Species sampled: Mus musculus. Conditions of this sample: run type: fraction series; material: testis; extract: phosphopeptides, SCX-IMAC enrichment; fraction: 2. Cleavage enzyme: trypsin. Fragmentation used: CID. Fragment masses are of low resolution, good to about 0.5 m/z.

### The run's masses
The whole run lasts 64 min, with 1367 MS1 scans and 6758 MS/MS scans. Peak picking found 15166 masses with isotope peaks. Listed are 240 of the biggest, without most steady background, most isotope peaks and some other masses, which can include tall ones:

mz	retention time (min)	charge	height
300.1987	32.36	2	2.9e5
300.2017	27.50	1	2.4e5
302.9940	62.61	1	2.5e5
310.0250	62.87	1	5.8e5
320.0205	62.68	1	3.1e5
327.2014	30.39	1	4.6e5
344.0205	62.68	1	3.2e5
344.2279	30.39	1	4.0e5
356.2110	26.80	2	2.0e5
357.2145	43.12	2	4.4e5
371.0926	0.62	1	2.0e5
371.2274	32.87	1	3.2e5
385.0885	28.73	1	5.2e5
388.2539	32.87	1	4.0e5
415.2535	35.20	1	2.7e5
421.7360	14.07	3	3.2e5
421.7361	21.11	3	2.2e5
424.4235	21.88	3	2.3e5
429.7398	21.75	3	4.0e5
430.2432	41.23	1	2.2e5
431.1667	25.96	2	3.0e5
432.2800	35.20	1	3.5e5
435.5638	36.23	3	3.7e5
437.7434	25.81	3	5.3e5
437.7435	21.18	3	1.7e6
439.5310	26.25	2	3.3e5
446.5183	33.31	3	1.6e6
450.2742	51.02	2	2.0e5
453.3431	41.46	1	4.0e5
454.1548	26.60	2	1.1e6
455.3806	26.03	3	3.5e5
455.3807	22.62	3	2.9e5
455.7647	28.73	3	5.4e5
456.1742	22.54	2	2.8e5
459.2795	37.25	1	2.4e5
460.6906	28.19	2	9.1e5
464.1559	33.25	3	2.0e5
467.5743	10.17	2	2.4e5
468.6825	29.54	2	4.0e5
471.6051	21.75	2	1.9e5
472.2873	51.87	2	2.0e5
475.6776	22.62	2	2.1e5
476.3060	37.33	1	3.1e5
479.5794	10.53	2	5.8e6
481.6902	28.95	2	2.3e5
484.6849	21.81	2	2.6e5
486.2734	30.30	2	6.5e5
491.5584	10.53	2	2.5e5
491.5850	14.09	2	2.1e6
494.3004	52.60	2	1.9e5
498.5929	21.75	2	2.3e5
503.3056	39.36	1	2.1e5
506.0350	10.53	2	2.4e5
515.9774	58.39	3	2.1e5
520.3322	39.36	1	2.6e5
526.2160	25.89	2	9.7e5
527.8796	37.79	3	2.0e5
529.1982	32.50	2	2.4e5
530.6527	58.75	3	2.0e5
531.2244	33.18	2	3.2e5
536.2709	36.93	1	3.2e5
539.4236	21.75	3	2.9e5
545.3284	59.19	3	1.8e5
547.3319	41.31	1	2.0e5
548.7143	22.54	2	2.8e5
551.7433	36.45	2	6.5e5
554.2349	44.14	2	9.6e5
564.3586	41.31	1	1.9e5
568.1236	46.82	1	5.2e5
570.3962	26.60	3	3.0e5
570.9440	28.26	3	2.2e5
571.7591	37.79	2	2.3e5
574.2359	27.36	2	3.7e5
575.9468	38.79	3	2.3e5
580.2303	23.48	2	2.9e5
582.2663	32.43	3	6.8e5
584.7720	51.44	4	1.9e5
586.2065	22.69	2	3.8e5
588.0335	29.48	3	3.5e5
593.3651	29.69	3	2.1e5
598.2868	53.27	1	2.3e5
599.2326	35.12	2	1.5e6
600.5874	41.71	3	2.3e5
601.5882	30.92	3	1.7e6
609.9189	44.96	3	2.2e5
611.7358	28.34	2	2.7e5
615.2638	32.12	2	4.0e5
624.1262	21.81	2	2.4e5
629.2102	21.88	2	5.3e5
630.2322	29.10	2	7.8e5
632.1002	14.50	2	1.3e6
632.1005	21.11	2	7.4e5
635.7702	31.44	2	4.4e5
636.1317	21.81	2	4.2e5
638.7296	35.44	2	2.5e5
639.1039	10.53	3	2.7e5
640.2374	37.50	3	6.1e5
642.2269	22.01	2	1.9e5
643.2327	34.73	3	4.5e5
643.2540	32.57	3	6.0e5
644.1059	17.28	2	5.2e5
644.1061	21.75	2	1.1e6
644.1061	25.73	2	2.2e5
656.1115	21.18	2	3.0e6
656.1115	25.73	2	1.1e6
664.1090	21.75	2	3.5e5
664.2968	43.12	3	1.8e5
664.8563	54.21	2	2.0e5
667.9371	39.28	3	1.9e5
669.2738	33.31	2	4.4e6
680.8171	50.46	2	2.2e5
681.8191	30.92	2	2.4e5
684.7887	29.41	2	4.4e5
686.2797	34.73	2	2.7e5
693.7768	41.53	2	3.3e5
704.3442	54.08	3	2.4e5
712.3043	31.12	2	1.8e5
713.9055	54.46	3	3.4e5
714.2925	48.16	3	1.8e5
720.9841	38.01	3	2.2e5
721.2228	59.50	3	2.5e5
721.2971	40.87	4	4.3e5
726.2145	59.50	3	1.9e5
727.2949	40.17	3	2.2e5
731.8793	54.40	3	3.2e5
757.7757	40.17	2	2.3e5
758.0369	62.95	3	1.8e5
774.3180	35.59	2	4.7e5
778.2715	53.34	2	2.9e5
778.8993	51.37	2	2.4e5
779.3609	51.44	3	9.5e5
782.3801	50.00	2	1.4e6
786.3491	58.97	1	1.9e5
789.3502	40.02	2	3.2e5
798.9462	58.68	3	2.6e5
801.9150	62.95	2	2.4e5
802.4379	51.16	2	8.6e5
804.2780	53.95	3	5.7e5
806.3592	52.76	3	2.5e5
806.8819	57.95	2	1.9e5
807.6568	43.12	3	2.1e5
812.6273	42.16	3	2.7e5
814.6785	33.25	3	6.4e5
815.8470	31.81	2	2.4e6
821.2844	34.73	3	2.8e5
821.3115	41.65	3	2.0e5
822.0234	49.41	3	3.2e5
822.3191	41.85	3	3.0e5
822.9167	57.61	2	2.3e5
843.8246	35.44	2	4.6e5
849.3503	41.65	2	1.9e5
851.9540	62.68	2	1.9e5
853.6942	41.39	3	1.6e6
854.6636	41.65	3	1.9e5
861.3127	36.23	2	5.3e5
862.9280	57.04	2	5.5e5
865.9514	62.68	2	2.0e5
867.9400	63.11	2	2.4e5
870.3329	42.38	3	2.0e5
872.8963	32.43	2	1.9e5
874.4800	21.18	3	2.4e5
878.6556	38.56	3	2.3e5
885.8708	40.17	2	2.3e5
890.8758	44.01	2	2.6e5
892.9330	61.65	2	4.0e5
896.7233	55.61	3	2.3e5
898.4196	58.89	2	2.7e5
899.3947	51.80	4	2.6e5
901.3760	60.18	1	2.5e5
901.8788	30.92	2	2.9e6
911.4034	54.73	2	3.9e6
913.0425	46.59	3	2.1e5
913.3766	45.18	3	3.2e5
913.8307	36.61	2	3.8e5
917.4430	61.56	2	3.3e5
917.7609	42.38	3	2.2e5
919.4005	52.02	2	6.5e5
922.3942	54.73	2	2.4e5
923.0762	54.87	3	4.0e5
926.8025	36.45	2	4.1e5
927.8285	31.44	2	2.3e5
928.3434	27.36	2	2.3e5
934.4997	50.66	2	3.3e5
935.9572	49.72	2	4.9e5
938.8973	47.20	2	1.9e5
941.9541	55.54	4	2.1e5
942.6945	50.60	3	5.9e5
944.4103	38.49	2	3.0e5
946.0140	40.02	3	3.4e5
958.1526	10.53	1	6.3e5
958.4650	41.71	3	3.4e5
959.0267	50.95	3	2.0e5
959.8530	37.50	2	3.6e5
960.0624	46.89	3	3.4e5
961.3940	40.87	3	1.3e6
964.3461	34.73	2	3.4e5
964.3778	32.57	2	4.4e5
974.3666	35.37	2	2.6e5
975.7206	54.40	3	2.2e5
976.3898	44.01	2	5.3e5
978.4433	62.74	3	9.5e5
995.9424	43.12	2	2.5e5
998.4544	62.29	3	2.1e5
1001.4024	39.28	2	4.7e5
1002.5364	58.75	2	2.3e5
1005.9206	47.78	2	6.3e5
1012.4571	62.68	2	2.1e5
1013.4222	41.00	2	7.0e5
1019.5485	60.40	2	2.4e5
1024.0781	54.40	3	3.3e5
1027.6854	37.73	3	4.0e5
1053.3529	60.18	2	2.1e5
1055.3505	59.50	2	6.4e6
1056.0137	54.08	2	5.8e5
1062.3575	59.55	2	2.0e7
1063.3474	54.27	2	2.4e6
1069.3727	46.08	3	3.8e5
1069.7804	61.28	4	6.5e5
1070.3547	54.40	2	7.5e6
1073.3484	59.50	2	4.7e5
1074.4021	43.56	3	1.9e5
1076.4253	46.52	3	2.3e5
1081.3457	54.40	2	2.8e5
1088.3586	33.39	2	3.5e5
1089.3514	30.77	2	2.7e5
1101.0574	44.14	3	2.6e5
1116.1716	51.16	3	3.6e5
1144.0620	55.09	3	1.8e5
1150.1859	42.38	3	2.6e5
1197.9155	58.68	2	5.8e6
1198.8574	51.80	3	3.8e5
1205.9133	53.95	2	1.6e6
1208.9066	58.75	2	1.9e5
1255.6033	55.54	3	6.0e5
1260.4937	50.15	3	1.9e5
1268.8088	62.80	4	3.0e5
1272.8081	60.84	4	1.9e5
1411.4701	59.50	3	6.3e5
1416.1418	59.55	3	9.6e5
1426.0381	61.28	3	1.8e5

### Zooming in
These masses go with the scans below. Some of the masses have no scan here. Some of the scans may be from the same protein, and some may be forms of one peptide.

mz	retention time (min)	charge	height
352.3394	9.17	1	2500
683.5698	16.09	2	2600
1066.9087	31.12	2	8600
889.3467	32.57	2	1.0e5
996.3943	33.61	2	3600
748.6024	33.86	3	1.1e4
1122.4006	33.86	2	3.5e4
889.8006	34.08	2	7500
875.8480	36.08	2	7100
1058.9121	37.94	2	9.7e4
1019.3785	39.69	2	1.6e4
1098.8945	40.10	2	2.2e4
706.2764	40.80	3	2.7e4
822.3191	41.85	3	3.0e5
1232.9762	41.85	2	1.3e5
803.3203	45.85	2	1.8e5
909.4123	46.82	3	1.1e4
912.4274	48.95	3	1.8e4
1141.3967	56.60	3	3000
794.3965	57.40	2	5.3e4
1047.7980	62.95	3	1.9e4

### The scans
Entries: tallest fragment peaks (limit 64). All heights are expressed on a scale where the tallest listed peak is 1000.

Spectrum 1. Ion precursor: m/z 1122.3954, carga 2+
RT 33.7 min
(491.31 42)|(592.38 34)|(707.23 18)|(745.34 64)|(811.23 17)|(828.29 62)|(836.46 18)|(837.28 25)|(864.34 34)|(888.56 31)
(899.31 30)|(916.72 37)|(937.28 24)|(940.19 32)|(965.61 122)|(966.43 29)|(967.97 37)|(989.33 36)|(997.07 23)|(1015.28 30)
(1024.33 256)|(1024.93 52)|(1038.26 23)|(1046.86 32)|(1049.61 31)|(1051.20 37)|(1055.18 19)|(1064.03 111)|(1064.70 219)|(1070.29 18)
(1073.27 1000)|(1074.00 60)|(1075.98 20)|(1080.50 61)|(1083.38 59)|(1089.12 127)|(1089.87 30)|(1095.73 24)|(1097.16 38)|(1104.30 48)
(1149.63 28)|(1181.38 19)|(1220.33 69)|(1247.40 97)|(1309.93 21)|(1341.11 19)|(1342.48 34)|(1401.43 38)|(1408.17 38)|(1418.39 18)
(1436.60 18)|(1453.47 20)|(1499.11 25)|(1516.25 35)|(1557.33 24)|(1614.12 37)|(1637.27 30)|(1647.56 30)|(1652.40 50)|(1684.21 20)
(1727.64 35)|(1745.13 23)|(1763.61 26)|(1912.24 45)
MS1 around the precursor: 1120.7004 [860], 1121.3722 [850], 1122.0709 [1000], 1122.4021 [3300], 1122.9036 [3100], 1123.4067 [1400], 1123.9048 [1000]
Candidates, best first: {"SQGPEMDT(ph)AS(ph)DEEDTSGLSK": "95%"}
From: Ankyrin repeat domain 48 (Ankrd48, D3Z4K0)
Fragment ions:
  491.31 y5
  592.38 y6
  707.23 y7
  836.46 y8
  965.61 y9
  1080.50 y10
  1247.40 y11
  745.34 b7
  1652.40 b14
  1149.63 y11-H3PO4
  1220.33 y12-H3PO4
  1401.43 y13-H3PO4
  1647.56 y15-H3PO4
  1727.64 y15-H2O
  828.29 b8-H3PO4
  899.31 b9-H3PO4
  1181.38 b11-H3PO4
  1073.27 parent-H3PO4^2+
  966.43 y9 isotope

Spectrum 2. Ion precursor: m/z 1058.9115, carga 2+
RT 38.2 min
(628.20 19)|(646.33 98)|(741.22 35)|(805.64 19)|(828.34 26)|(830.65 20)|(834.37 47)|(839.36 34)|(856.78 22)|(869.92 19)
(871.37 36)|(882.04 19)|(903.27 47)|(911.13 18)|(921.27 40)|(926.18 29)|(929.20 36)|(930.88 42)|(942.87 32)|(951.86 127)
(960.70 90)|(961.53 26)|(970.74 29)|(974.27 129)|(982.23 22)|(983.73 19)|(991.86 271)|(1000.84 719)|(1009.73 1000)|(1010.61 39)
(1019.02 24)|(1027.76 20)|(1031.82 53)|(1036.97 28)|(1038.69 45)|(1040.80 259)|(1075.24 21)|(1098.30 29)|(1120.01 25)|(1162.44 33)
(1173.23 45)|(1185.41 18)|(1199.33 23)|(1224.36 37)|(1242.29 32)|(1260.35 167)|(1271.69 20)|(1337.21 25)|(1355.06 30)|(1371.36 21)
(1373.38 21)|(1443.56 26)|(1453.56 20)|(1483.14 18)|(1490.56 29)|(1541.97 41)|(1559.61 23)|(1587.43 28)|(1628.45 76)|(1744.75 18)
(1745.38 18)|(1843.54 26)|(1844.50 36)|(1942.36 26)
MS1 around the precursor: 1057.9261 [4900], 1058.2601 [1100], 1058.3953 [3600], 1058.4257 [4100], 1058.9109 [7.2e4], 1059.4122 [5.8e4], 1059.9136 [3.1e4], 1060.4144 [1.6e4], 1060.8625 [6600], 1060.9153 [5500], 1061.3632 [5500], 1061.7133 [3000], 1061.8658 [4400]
Candidates, best first: {"SATLSS(ph)TEST(ph)ASGMQDEVR": "25%", "SATLSS(ph)TESTAS(ph)GMQDEVR": "20%", "SATLS(ph)STEST(ph)ASGMQDEVR": "20%", "SATLS(ph)STESTAS(ph)GMQDEVR": "15%", "none of these": "20%"}
The peaks do not settle the modification site.
From: A-kinase anchor protein 12 (Akap12, Q9WTQ5), if the peptide is right
Fragment ions for the first candidate:
  646.33 y5
  834.37 y7
  921.27 y8
  1173.23 y10
  1260.35 y11
  1490.56 y13
  929.20 y16^2+
  1843.54 b17
  903.27 y8-H2O
  974.27 y9-H2O
  1075.24 y10-H3PO4
  1162.44 y11-H3PO4
  1371.36 y12-H2O
  1559.61 y14-H3PO4
  930.88 y17-H3PO4^2+
  839.36 b8-H2O
  926.18 b9-H2O
  1098.30 b11-H3PO4
  1185.41 b12-H3PO4
  1373.38 b14-H3PO4
  1844.50 b18-H3PO4
  1009.73 parent-H3PO4^2+

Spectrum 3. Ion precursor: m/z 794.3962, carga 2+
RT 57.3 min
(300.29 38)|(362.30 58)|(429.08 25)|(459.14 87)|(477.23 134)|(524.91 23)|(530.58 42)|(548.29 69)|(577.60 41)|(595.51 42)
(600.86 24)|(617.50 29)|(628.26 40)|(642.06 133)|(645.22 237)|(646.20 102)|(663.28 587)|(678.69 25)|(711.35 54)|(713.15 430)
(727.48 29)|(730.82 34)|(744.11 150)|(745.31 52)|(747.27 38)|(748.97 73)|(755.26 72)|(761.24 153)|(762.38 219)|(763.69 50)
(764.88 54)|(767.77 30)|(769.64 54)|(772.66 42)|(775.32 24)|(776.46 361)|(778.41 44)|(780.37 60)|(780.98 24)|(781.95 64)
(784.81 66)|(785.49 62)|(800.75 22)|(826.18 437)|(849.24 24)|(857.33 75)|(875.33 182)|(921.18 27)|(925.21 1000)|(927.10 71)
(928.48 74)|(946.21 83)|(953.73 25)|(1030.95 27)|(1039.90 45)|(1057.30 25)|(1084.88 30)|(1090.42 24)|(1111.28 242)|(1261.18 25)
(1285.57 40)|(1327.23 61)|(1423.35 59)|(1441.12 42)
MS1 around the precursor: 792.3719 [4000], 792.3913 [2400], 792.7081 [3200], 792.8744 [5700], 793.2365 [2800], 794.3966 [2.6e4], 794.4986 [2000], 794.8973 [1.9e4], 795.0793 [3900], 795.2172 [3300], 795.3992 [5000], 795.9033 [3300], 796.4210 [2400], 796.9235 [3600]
Candidates, best first: {"(carb)-GLADELALVDADTNK": "90%"}
From: L-lactate dehydrogenase C chain (Ldhc, P00342)
Fragment ions:
  477.23 y4
  548.29 y5
  663.28 y6
  762.38 y7
  875.33 y8
  946.21 y9
  642.06 b6
  713.15 b7
  826.18 b8
  925.21 b9
  1111.28 b11
  459.14 y4-H2O
  645.22 y6-H2O
  857.33 y8-H2O
  1285.57 y12-H2O
  1423.35 b14-H2O
  744.11 y7-H2O or y14^2+
  646.20 y6-H2O isotope

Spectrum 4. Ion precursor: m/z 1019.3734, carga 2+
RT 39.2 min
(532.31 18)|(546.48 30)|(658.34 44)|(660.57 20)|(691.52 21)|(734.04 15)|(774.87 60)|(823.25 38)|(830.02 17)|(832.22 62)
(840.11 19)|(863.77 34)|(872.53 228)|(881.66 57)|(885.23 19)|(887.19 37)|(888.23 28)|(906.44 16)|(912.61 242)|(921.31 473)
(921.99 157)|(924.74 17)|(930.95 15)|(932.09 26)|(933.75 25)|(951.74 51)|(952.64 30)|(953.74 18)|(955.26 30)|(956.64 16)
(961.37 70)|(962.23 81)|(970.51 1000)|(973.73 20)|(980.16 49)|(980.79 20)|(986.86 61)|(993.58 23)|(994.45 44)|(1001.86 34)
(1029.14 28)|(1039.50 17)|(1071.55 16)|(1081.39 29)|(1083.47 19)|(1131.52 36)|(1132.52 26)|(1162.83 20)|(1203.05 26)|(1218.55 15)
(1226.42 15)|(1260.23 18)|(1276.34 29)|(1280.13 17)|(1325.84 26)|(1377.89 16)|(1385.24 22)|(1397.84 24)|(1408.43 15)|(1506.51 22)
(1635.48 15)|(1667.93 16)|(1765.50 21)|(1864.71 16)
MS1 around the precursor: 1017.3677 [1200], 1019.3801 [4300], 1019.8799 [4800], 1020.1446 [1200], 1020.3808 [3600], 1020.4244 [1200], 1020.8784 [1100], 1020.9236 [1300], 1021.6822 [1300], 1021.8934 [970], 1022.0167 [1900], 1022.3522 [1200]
Candidates, best first: {"IYS(ph)S(ph)S(ph)EDENLKLEDR": "45%", "none of these": "55%"}
From: Bromodomain and WD repeat-containing protein 3 (Brwd3, A2AHJ4), if the peptide is right
Fragment ions:
  532.31 y4
  1131.52 y9
  1506.51 b11
  832.22 y13-H3PO4^2+
  872.53 y13-H2O^2+
  1408.43 b11-H3PO4
  1765.50 b14-H3PO4
  970.51 parent-H3PO4^2+
  1132.52 y9 isotope

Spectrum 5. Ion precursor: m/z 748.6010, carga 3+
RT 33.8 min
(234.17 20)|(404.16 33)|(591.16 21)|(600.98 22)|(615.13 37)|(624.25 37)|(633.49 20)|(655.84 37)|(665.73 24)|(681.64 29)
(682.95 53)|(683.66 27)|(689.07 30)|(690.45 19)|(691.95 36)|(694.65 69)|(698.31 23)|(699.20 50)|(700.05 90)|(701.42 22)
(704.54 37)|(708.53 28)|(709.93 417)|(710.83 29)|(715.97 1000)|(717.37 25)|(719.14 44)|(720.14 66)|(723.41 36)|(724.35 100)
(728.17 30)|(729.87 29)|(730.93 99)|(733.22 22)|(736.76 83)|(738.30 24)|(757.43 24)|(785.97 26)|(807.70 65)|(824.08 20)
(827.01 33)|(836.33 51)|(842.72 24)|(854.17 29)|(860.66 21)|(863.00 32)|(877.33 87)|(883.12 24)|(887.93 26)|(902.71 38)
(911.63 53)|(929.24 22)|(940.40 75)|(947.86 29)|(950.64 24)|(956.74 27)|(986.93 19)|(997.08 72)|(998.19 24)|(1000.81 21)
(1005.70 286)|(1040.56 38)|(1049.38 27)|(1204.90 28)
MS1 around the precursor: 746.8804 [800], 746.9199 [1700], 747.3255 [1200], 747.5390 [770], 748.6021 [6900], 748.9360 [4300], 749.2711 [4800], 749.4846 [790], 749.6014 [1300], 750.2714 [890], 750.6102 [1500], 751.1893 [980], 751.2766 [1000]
Candidates, best first: {"SQGPEMDT(ph)AS(ph)DEEDTSGLSK": "40%", "S(ph)QGPEMDTAS(ph)DEEDTSGLSK": "40%", "none of these": "20%"}
The peaks do not settle the modification site.
From: Ankyrin repeat domain 48 (Ankrd48, D3Z4K0)
Fragment ions for the first candidate:
  234.17 y2
  404.16 y4
  836.33 y8
  624.25 y11^2+
  877.33 b15^2+
  1005.70 b18^2+
  701.42 y13-H3PO4^2+
  591.16 b11-H3PO4^2+
  655.84 b12-H3PO4^2+
  715.97 parent-H3PO4^3+

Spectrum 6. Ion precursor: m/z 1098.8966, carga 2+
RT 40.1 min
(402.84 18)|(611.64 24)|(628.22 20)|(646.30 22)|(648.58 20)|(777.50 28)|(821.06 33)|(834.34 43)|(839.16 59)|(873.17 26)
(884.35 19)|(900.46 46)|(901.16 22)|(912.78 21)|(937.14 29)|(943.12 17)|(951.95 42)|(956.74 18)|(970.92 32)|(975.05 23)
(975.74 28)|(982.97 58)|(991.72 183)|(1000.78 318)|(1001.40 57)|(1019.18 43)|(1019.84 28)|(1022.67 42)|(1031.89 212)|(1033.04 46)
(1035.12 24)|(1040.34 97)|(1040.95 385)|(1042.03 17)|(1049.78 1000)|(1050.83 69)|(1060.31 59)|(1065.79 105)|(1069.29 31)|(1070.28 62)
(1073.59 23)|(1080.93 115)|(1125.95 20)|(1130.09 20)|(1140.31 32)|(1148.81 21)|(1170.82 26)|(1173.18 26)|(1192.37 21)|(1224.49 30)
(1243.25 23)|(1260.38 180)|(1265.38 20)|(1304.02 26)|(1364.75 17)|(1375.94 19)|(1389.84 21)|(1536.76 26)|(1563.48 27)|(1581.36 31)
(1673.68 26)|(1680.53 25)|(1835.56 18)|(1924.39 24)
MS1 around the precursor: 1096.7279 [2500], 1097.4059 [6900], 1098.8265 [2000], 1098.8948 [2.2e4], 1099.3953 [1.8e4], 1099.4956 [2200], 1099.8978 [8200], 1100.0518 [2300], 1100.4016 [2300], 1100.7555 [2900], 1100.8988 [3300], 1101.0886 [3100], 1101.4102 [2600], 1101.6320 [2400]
Candidates, best first: {"SATLS(ph)S(ph)TESTAS(ph)GMQDEVR": "50%", "SAT(ph)LS(ph)STESTAS(ph)GMQDEVR": "10%", "SAT(ph)LSS(ph)TESTAS(ph)GMQDEVR": "10%", "SATLS(ph)ST(ph)ESTAS(ph)GMQDEVR": "5%", "none of these": "25%"}
The peaks do not settle the modification site.
From: A-kinase anchor protein 12 (Akap12, Q9WTQ5), if the peptide is right
Fragment ions for the first candidate:
  646.30 y5
  777.50 y6
  834.34 y7
  1001.40 y8
  1260.38 y11
  912.78 y15^2+
  1019.84 y17^2+
  937.14 b8
  628.22 y5-H2O
  970.92 y17-H3PO4^2+
  839.16 b8-H3PO4
  1265.38 b12-H3PO4
  1581.36 b15-H3PO4
  1049.78 parent-H3PO4^2+

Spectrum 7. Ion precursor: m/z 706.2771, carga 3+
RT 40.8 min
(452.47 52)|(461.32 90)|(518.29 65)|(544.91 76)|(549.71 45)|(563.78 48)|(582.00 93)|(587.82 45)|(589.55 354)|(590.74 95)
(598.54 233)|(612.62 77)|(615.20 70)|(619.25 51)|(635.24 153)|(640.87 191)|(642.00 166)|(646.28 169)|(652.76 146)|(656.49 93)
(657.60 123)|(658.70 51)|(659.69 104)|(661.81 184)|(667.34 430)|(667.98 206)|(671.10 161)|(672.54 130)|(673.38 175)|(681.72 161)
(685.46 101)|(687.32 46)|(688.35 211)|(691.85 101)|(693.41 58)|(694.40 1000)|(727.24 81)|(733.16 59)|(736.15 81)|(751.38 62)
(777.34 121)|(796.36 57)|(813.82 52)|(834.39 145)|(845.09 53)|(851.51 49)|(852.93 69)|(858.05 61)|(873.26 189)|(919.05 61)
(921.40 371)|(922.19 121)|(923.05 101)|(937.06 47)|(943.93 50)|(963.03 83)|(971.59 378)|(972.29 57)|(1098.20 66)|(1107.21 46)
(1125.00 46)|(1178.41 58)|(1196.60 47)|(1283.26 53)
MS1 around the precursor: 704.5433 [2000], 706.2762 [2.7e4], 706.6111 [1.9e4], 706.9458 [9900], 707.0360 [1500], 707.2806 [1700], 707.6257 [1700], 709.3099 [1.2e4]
Candidates, best first: {"S(ph)ATLS(ph)STESTASGMQDEVR": "20%", "S(ph)ATLSS(ph)TESTASGMQDEVR": "15%", "SAT(ph)LS(ph)STESTASGMQDEVR": "10%", "SATLS(ph)S(ph)TESTASGMQDEVR": "10%", "none of these": "45%"}
The peaks do not settle the modification site.
From: A-kinase anchor protein 12 (Akap12, Q9WTQ5), if the peptide is right
Fragment ions for the first candidate:
  518.29 y4
  646.28 y5
  777.34 y6
  834.39 y7
  921.40 y8
  461.32 y8^2+
  1196.60 b11
  598.54 b11^2+
  1283.26 b12
  671.10 b13^2+
  736.15 b14^2+
  858.05 b16^2+
  971.59 b18^2+
  582.00 y11-H2O^2+
  1178.41 b11-H2O
  549.71 b11-H3PO4^2+
  589.55 b11-H2O^2+
  661.81 b13-H2O^2+
  687.32 b14-H3PO4^2+
  727.24 b14-H2O^2+
  751.38 b15-H3PO4^2+
  873.26 b17-H3PO4^2+
  963.03 b18-H2O^2+

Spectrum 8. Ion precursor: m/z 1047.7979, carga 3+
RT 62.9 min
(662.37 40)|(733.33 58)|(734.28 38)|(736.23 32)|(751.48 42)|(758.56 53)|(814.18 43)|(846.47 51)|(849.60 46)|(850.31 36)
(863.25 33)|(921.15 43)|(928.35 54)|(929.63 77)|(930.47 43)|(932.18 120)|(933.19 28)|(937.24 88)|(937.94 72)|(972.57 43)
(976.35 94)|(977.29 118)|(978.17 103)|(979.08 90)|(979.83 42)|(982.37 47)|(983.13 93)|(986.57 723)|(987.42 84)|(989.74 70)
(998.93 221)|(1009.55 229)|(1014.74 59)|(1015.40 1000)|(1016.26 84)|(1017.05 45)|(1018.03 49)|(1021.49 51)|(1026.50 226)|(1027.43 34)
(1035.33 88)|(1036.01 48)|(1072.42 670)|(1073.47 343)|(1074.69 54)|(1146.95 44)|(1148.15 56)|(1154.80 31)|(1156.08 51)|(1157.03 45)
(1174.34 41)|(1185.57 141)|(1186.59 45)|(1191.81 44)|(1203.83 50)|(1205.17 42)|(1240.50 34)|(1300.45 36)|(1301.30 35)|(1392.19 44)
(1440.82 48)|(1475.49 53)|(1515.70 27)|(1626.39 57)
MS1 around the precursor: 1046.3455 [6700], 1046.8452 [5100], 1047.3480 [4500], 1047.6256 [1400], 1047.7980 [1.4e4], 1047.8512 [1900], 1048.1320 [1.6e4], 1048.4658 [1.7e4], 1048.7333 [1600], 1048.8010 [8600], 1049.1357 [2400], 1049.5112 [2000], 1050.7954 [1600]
Candidates, best first: {"TRS(ph)PDVIS(ph)SAS(ph)TALSQDIPEIASEALSR": "25%", "TRS(ph)PDVIS(ph)SAST(ph)ALSQDIPEIASEALSR": "15%", "TRS(ph)PDVISS(ph)AS(ph)TALSQDIPEIASEALSR": "15%", "TRS(ph)PDVISS(ph)AST(ph)ALSQDIPEIASEALSR": "10%", "none of these": "35%"}
The peaks do not settle the modification site.
From: Enhancer of mRNA-decapping protein 4 (Edc4, Q3UJB9), if the peptide is right
Fragment ions for the first candidate:
  662.37 y6
  733.33 y7
  846.47 y8
  1072.42 y10
  1185.57 y11
  1515.70 y14
  850.31 y16^2+
  1146.95 y21^2+
  736.23 b6
  1174.34 b10
  1240.50 b22^2+
  986.57 b18-H3PO4^2+
  1026.50 b18-H2O^2+
  1156.08 b21-H3PO4^2+
  1035.33 b18^2+ or b19-H3PO4^2+
  1015.40 parent-H3PO4^3+
  1073.47 y10 isotope
  1186.59 y11 isotope

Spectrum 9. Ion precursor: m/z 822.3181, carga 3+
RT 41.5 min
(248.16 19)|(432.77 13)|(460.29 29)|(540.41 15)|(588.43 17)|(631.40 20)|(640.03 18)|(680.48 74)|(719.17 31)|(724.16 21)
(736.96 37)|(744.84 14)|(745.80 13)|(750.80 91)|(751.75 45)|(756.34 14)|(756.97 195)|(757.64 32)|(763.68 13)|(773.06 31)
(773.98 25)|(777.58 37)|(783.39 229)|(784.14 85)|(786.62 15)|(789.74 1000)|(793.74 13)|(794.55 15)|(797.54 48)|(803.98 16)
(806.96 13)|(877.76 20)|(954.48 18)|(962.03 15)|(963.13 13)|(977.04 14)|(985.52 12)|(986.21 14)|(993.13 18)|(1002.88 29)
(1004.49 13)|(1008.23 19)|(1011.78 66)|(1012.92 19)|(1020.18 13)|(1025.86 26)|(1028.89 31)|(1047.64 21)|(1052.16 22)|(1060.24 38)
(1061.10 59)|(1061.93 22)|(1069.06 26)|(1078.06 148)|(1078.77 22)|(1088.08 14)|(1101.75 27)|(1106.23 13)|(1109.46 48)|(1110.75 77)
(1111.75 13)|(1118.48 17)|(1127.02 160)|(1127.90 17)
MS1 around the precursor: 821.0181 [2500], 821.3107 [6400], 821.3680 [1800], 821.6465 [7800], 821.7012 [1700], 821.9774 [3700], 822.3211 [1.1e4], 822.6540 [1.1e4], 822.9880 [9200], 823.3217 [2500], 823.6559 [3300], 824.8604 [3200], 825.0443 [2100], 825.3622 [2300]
Candidates, best first: {"VISDS(ph)ES(ph)DIGGS(ph)DVEFKPDTK": "75%", "VIS(ph)DS(ph)ESDIGGS(ph)DVEFKPDTK": "15%", "VIS(ph)DSES(ph)DIGGS(ph)DVEFKPDTK": "5%"}
The peaks do not settle the modification site.
From: DNA mismatch repair protein Msh6 (Msh6, P54276)
Fragment ions for the first candidate:
  460.29 y4
  680.48 y12^2+
  736.96 y13^2+
  1025.86 y17^2+
  1127.02 y19^2+
  1052.16 b18^2+
  1109.46 b19^2+
  631.40 y12-H3PO4^2+
  1078.06 y19-H3PO4^2+
  756.97 y20-H3PO4^3+
  783.39 y20-H2O^3+
  1002.88 b18-H3PO4^2+
  1110.75 b20-H3PO4^2+
  789.74 parent-H3PO4^3+

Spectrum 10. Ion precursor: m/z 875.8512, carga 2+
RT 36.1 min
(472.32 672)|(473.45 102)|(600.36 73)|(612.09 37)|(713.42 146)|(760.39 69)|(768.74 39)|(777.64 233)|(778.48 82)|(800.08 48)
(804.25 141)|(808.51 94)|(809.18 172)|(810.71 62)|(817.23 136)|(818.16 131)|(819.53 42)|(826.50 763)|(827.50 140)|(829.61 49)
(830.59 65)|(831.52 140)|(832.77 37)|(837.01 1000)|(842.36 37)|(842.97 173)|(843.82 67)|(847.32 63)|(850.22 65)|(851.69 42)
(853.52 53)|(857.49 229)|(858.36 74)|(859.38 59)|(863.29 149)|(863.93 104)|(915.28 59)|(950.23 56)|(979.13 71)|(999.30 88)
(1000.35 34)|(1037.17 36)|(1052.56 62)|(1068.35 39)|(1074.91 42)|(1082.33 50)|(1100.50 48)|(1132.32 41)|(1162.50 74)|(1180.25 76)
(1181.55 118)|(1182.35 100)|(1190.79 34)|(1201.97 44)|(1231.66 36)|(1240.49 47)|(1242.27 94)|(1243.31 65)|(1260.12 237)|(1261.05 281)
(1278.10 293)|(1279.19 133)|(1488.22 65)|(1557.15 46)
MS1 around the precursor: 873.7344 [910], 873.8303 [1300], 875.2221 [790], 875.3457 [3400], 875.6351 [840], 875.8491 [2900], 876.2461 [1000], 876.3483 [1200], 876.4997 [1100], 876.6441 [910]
Candidates, best first: {"S(ph)NSS(ph)GGTGGGDLQPSLR picked at isotope +1": "25%", "S(ph)NS(ph)SGGTGGGDLQPSLR picked at isotope +1": "20%", "SNS(ph)S(ph)GGTGGGDLQPSLR picked at isotope +1": "20%", "none of these": "35%"}
The peaks do not settle the modification site.
From: Ankyrin repeat domain 50 (Ankrd50, F7BE84), if the peptide is right
Fragment ions for the first candidate:
  472.32 y4
  600.36 y5
  713.42 y6
  999.30 y10
  1100.50 y11
  1037.17 b11
  847.32 b9-H2O
  1052.56 b12-H3PO4
  1132.32 b12-H2O
  1180.25 b13-H3PO4
  826.50 parent-H3PO4^2+
  473.45 y4 isotope
  1000.35 y10 isotope

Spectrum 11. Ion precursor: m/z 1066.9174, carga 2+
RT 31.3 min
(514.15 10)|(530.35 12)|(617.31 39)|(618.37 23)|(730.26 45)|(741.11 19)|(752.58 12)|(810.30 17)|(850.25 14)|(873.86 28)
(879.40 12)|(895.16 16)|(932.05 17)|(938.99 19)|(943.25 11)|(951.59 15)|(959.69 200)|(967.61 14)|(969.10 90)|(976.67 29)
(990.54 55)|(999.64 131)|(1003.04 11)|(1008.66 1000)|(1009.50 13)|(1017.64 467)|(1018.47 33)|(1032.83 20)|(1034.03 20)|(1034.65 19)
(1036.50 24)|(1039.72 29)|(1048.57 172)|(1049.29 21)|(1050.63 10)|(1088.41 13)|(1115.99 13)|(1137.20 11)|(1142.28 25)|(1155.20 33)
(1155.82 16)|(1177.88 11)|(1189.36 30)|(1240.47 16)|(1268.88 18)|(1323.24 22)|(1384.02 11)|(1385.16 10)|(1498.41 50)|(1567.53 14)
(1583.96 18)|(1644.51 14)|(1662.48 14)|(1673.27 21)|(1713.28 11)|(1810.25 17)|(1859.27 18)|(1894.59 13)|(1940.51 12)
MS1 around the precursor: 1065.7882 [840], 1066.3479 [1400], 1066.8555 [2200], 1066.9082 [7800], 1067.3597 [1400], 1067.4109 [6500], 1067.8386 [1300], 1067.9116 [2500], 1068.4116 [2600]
Candidates, best first: {"SATLSS(ph)TESTAS(ph)GM(ox)QDEVR": "20%", "SATLS(ph)STESTAS(ph)GM(ox)QDEVR": "15%", "SATLSST(ph)ESTAS(ph)GM(ox)QDEVR": "15%", "S(ph)ATLSSTESTAS(ph)GM(ox)QDEVR": "15%", "none of these": "35%"}
The peaks do not settle the modification site.
From: A-kinase anchor protein 12 (Akap12, Q9WTQ5), if the peptide is right
Fragment ions for the first candidate:
  1189.36 y10
  1673.27 y14
  990.54 y9-H3PO4
  1662.48 y15-H3PO4
  1017.64 parent-H3PO4^2+

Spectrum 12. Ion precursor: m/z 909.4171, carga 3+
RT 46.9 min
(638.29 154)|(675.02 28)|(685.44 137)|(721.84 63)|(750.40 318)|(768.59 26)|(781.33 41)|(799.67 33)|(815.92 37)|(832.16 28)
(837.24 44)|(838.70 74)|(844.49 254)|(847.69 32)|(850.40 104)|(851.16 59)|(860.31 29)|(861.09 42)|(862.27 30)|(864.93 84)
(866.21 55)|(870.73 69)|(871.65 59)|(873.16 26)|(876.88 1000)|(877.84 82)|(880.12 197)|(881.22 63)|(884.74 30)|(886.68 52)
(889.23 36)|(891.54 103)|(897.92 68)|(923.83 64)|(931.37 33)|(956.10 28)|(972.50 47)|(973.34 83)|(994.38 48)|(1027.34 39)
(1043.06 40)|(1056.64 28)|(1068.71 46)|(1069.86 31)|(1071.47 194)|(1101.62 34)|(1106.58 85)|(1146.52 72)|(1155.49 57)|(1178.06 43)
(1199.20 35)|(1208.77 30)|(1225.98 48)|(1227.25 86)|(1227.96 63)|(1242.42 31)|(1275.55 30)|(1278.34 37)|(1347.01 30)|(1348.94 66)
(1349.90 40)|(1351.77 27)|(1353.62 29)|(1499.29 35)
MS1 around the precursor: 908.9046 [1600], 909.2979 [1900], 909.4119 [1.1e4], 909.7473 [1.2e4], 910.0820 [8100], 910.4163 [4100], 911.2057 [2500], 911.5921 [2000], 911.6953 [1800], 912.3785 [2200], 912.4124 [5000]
Candidates, best first: {"GGGASSPAPVVFTVGS(ph)PPSGAT(ph)PPQSTR": "85%", "none of these": "15%"}
From: Serine/threonine-protein kinase ULK1 (Ulk1, O70405)
Fragment ions:
  685.44 y6
  866.21 y7
  994.38 y9
  1275.55 y12
  638.29 y12^2+
  750.40 y14^2+
  850.40 y16^2+
  923.83 y17^2+
  973.34 y18^2+
  1071.47 y20^2+
  1155.49 y22^2+
  1242.42 y24^2+
  781.33 b10
  880.12 b11
  1027.34 b12
  1106.58 y22-H3PO4^2+
  1353.62 b16-H3PO4
  972.50 b22-H3PO4^2+
  1227.25 b27-H3PO4^2+ or b14
  876.88 parent-H3PO4^3+
  881.22 b11 isotope

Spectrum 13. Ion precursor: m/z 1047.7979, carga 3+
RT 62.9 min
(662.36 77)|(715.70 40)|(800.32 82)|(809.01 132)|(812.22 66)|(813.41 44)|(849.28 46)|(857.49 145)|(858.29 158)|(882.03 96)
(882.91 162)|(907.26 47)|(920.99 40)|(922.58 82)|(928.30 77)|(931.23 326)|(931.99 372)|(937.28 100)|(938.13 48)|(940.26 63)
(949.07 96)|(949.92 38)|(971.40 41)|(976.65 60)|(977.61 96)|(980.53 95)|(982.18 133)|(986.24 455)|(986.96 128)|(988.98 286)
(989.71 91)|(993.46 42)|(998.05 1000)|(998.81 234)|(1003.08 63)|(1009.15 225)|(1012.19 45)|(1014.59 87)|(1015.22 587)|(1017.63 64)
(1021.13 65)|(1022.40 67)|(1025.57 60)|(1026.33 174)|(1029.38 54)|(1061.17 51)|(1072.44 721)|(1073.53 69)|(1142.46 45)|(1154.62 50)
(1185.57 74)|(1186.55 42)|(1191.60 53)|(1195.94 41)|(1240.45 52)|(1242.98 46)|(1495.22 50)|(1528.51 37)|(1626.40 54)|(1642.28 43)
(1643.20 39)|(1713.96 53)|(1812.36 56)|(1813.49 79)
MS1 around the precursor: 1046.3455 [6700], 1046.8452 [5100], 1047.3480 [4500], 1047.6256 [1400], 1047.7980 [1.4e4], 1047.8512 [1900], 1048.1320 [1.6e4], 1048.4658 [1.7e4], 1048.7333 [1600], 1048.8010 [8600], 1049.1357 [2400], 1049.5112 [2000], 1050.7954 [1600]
Candidates, best first: {"TRS(ph)PDVIS(ph)SAS(ph)TALSQDIPEIASEALSR": "15%", "TRS(ph)PDVIS(ph)S(ph)ASTALSQDIPEIASEALSR": "15%", "TRS(ph)PDVISS(ph)AS(ph)TALSQDIPEIASEALSR": "10%", "TRS(ph)PDVIS(ph)SAST(ph)ALSQDIPEIASEALSR": "10%", "none of these": "50%"}
The peaks do not settle the modification site.
From: Enhancer of mRNA-decapping protein 4 (Edc4, Q3UJB9), if the peptide is right
Fragment ions for the first candidate:
  662.36 y6
  1072.44 y10
  1185.57 y11
  849.28 b7
  857.49 b15^2+
  1240.45 b22^2+
  1154.62 y22-H3PO4^2+
  1528.51 b14-H3PO4
  986.24 b18-H3PO4^2+
  1026.33 b18-H2O^2+
  1191.60 b22-H3PO4^2+
  1014.59 y20-H3PO4^2+ or y27^3+
  1015.22 parent-H3PO4^3+
  1073.53 y10 isotope
  1186.55 y11 isotope

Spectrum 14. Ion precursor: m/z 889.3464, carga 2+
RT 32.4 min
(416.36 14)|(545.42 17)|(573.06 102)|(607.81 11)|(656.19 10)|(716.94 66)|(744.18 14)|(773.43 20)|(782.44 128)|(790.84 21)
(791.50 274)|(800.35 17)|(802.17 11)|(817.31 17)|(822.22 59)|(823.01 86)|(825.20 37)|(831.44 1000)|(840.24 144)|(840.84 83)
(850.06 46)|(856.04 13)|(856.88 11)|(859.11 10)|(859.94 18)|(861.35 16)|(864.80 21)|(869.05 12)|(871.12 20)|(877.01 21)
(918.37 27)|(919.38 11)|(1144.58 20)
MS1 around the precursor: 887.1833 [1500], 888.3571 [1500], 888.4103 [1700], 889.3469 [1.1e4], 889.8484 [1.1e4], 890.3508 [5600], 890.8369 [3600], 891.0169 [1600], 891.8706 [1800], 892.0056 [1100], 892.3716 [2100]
Candidates, best first: {"(pyro)-QTS(ph)SS(ph)PEGC(cam)GVEIKR": "35%", "(pyro)-QTSS(ph)S(ph)PEGC(cam)GVEIKR": "30%", "(pyro)-QT(ph)SSS(ph)PEGC(cam)GVEIKR": "20%", "none of these": "15%"}
The peaks do not settle the modification site.
From: DNA repair endonuclease XPF (Ercc4, Q9QZD4)
Fragment ions for the first candidate:
  918.37 y8
  1144.58 y10
  573.06 y10^2+
  840.24 parent-H3PO4^2+
  919.38 y8 isotope

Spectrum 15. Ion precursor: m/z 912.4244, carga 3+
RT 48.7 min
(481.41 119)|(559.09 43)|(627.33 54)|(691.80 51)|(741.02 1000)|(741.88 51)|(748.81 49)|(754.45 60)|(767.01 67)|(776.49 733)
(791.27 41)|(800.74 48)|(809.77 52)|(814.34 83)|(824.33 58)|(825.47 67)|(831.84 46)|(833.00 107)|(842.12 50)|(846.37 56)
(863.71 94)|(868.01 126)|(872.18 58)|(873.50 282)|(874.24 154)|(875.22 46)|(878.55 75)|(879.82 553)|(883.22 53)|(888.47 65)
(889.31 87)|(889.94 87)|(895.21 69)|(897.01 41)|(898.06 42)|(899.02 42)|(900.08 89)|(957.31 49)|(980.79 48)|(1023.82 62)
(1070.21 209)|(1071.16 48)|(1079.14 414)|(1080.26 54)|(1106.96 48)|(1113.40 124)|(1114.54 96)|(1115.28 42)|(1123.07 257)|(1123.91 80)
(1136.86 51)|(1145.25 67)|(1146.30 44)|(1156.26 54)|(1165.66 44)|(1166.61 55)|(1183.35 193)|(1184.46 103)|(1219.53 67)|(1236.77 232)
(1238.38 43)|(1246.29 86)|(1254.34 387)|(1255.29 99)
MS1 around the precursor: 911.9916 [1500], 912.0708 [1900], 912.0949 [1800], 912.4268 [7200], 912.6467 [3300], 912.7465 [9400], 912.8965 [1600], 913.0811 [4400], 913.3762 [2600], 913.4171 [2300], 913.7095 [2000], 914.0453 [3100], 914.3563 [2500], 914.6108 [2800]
Candidates, best first: {"ADTTTPTPTAILAPGS(ph)PAS(ph)PPGSLEPK picked at isotope +1": "80%", "ADTTTPTPTAILAPGSPAS(ph)PPGS(ph)LEPK picked at isotope +1": "5%", "none of these": "15%"}
The peaks do not settle the modification site.
From: Bromodomain-containing protein 2 (Brd2, Q7JJ13)
Fragment ions for the first candidate:
  741.02 y14^2+
  776.49 y15^2+
  833.00 y16^2+
  889.31 y17^2+
  1023.82 y20^2+
  1123.07 y22^2+
  957.31 b10
  1070.21 b11
  1183.35 b12
  1254.34 b13
  872.18 b18^2+
  1246.29 b25^2+
  1236.77 b25-H2O^2+
  879.82 parent-H3PO4^3+
  1071.16 b11 isotope
  1184.46 b12 isotope
  1255.29 b13 isotope

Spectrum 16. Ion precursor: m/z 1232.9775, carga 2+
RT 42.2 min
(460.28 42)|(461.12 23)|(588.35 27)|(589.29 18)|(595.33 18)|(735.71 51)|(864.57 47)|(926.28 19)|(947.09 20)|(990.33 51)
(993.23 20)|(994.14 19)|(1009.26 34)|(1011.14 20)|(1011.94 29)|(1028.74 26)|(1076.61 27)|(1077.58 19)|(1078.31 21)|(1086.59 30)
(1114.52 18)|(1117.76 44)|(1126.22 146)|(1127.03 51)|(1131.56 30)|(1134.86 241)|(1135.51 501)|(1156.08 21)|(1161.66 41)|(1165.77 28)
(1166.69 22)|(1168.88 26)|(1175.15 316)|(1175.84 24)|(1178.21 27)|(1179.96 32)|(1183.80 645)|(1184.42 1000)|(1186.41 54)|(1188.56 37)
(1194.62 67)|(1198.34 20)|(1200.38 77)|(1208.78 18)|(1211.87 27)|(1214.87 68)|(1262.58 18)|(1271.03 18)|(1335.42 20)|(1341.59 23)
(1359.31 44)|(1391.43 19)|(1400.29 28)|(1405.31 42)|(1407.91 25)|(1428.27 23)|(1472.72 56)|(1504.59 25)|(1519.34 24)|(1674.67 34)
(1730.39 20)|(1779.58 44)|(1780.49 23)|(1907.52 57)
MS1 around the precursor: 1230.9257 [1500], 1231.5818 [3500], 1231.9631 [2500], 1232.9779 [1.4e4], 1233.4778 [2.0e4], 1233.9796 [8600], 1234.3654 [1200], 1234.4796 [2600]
Candidates, best first: {"VIS(ph)DS(ph)ESDIGGS(ph)DVEFKPDTK": "70%", "VIS(ph)DSES(ph)DIGGS(ph)DVEFKPDTK": "10%", "VIS(ph)DS(ph)ES(ph)DIGGSDVEFKPDTK": "10%"}
The peaks do not settle the modification site.
From: DNA mismatch repair protein Msh6 (Msh6, P54276)
Fragment ions for the first candidate:
  460.28 y4
  588.35 y5
  864.57 y7
  1472.72 y13
  1674.67 y15
  993.23 b8
  1341.59 y12-H2O
  1134.86 y20-H3PO4^2+
  1779.58 b16-H3PO4
  1135.51 a10
  1184.42 parent-H3PO4^2+
  1780.49 b16-H3PO4 isotope

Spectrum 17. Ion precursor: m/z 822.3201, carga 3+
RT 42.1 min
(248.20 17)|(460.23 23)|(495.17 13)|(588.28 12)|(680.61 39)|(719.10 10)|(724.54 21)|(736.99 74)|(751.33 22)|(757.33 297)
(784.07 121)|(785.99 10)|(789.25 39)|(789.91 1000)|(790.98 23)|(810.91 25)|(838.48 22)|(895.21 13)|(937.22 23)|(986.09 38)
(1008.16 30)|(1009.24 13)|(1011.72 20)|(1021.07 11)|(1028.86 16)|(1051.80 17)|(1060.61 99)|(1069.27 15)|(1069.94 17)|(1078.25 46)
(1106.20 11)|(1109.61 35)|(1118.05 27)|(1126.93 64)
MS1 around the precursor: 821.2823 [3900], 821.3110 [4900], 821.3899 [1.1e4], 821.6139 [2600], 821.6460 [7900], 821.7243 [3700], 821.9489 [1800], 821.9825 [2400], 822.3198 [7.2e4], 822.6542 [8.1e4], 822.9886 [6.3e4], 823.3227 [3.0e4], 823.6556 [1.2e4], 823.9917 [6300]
Candidates, best first: {"VIS(ph)DS(ph)ESDIGGS(ph)DVEFKPDTK": "65%", "VIS(ph)DSES(ph)DIGGS(ph)DVEFKPDTK": "25%", "VISDS(ph)ES(ph)DIGGS(ph)DVEFKPDTK": "5%"}
The peaks do not settle the modification site.
From: DNA mismatch repair protein Msh6 (Msh6, P54276)
Fragment ions for the first candidate:
  460.23 y4
  680.61 y12^2+
  736.99 y13^2+
  986.09 y17^2+
  1126.93 y19^2+
  1109.61 b19^2+
  895.21 b8-H3PO4
  1008.16 b9-H3PO4
  1060.61 b19-H3PO4^2+
  789.91 parent-H3PO4^3+
  1009.24 b9-H3PO4 isotope

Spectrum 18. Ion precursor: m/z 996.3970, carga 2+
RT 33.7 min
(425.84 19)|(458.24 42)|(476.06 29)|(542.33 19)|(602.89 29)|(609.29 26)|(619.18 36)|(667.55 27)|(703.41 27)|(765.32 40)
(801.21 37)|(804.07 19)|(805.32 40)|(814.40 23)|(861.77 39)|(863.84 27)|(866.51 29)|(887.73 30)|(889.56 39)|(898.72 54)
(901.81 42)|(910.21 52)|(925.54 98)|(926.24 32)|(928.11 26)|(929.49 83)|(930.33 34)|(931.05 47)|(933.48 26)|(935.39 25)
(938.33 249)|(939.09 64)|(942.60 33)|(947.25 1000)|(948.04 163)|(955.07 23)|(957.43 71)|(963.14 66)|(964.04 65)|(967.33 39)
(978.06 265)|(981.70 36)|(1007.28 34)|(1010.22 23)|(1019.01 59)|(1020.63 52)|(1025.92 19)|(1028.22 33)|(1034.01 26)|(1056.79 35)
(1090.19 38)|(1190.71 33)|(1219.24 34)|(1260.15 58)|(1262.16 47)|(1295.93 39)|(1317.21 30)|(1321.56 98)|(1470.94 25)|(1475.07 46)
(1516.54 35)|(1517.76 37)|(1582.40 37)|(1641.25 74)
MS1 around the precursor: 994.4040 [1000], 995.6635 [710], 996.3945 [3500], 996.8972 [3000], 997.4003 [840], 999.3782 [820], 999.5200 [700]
Candidates, best first: {"FTGVATGS(ph)TGS(ph)TGSC(cam)SVGAK": "45%", "FTGVAT(ph)GSTGS(ph)TGSC(cam)SVGAK": "15%", "none of these": "40%"}
The peaks do not settle the modification site.
From: Serine/threonine-protein kinase tousled-like 1 (Tlk1, Q8C0V0), if the peptide is right
Fragment ions for the first candidate:
  765.32 y8
  866.51 y9
  1516.54 y15
  476.06 b5
  801.21 b8
  935.39 y10-H3PO4
  458.24 b5-H2O
  703.41 b8-H3PO4
  1028.22 b11-H3PO4
  947.25 parent-H3PO4^2+

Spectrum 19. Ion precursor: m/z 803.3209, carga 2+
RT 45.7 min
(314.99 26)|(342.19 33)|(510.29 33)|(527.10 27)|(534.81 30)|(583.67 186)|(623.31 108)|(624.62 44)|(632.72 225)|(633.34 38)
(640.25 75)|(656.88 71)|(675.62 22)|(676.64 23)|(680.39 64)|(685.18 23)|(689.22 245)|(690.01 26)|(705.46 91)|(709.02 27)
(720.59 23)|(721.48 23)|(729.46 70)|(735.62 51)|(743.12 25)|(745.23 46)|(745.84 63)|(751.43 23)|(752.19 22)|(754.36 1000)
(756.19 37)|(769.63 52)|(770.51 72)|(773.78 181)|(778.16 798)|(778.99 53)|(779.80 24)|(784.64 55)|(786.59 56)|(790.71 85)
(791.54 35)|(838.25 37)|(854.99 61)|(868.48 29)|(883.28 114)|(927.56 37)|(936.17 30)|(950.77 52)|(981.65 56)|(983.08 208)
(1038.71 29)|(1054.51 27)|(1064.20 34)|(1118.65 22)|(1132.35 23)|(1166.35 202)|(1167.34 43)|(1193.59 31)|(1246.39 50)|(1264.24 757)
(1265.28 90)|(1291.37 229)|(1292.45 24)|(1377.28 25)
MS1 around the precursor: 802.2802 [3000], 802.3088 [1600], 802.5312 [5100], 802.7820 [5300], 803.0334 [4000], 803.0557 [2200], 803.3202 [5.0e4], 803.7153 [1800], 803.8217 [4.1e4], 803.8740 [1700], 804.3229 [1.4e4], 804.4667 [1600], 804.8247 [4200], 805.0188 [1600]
Candidates, best first: {"DILPAIKDDT(ph)ES(ph)E": "99%"}
From: Putative uncharacterized protein TRPC5OS homolog (Trpc5os, Q3UHV4)
Fragment ions:
  314.99 y2
  854.99 y6
  983.08 y7
  1264.24 y10
  632.72 y10^2+
  1377.28 y11
  689.22 y11^2+
  745.84 y12^2+
  342.19 b3
  623.31 b6
  751.43 b7
  1291.37 b11
  527.10 y4-H3PO4
  1166.35 y10-H3PO4
  583.67 y10-H3PO4^2+
  640.25 y11-H3PO4^2+
  1193.59 b11-H3PO4
  754.36 parent-H3PO4^2+
  1265.28 y10 isotope
  1292.45 b11 isotope

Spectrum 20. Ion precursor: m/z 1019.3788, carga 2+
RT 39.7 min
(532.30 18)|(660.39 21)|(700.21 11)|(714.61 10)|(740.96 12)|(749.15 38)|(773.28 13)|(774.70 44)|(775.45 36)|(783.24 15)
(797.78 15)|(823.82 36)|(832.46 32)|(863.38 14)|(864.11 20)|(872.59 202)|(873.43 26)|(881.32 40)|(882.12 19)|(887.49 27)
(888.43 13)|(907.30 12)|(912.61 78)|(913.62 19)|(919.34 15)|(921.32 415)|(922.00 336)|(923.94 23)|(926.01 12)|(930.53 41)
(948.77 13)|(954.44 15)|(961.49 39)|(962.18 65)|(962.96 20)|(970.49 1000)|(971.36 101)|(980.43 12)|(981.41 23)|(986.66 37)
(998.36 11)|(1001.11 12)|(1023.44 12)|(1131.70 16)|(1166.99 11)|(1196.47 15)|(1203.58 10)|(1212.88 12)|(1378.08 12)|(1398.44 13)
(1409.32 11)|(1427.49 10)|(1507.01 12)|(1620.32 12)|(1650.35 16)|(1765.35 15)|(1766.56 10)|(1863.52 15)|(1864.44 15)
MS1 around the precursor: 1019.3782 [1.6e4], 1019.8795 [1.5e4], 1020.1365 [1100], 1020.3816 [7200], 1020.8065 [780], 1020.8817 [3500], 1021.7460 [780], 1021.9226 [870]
Candidates, best first: {"IYS(ph)S(ph)S(ph)EDENLKLEDR": "98%"}
From: Bromodomain and WD repeat-containing protein 3 (Brwd3, A2AHJ4)
Fragment ions:
  660.39 y5
  887.49 y7
  881.32 y13^2+
  749.15 y12-H3PO4^2+
  832.46 y13-H3PO4^2+
  872.59 y13-H2O^2+
  970.49 parent-H3PO4^2+
  888.43 y7 isotope

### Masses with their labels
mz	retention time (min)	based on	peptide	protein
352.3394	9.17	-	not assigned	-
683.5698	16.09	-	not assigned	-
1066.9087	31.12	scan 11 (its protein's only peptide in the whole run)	SATLSS(ph)TESTAS(ph)GM(ox)QDEVR (only a guess)	Akap12, if the peptide is right (rests on one peptide)
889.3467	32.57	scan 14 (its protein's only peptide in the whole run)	(pyro)-QTS(ph)SS(ph)PEGC(cam)GVEIKR (site uncertain)	Ercc4 (rests on one peptide)
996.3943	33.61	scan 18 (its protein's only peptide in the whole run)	FTGVATGS(ph)TGS(ph)TGSC(cam)SVGAK (only a guess)	Tlk1, if the peptide is right (rests on one peptide)
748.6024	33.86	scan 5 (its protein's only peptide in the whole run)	SQGPEMDT(ph)AS(ph)DEEDTSGLSK (site uncertain)	Ankrd48 (rests on one peptide)
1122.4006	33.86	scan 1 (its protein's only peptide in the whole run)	SQGPEMDT(ph)AS(ph)DEEDTSGLSK	Ankrd48 (rests on one peptide)
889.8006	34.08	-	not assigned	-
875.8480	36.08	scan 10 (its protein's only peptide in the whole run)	S(ph)NSS(ph)GGTGGGDLQPSLR picked at isotope +1 (only a guess)	Ankrd50, if the peptide is right (rests on one peptide)
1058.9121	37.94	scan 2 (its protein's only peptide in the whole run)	SATLSS(ph)TEST(ph)ASGMQDEVR (only a guess)	Akap12, if the peptide is right (rests on one peptide)
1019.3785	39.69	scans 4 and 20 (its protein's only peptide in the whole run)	IYS(ph)S(ph)S(ph)EDENLKLEDR	Brwd3 (rests on one peptide)
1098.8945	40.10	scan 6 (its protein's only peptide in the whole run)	SATLS(ph)S(ph)TESTAS(ph)GMQDEVR (uncertain)	Akap12, if the peptide is right (rests on one peptide)
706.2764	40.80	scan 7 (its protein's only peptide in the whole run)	S(ph)ATLS(ph)STESTASGMQDEVR (only a guess)	Akap12, if the peptide is right (rests on one peptide)
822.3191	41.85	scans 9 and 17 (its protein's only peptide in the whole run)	VISDS(ph)ES(ph)DIGGS(ph)DVEFKPDTK (site uncertain)	Msh6 (rests on one peptide)
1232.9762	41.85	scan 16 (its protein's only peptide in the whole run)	VIS(ph)DS(ph)ESDIGGS(ph)DVEFKPDTK (site uncertain)	Msh6 (rests on one peptide)
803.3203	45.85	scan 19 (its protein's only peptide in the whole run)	DILPAIKDDT(ph)ES(ph)E	Trpc5os (rests on one peptide)
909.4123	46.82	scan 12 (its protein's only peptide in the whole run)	GGGASSPAPVVFTVGS(ph)PPSGAT(ph)PPQSTR	Ulk1 (rests on one peptide)
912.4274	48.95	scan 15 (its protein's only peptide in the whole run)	ADTTTPTPTAILAPGS(ph)PAS(ph)PPGSLEPK picked at isotope +1 (site uncertain)	Brd2 (rests on one peptide)
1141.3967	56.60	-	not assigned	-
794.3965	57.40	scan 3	(carb)-GLADELALVDADTNK	Ldhc
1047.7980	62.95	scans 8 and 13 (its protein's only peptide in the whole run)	TRS(ph)PDVIS(ph)SAS(ph)TALSQDIPEIASEALSR (only a guess)	Edc4, if the peptide is right (rests on one peptide)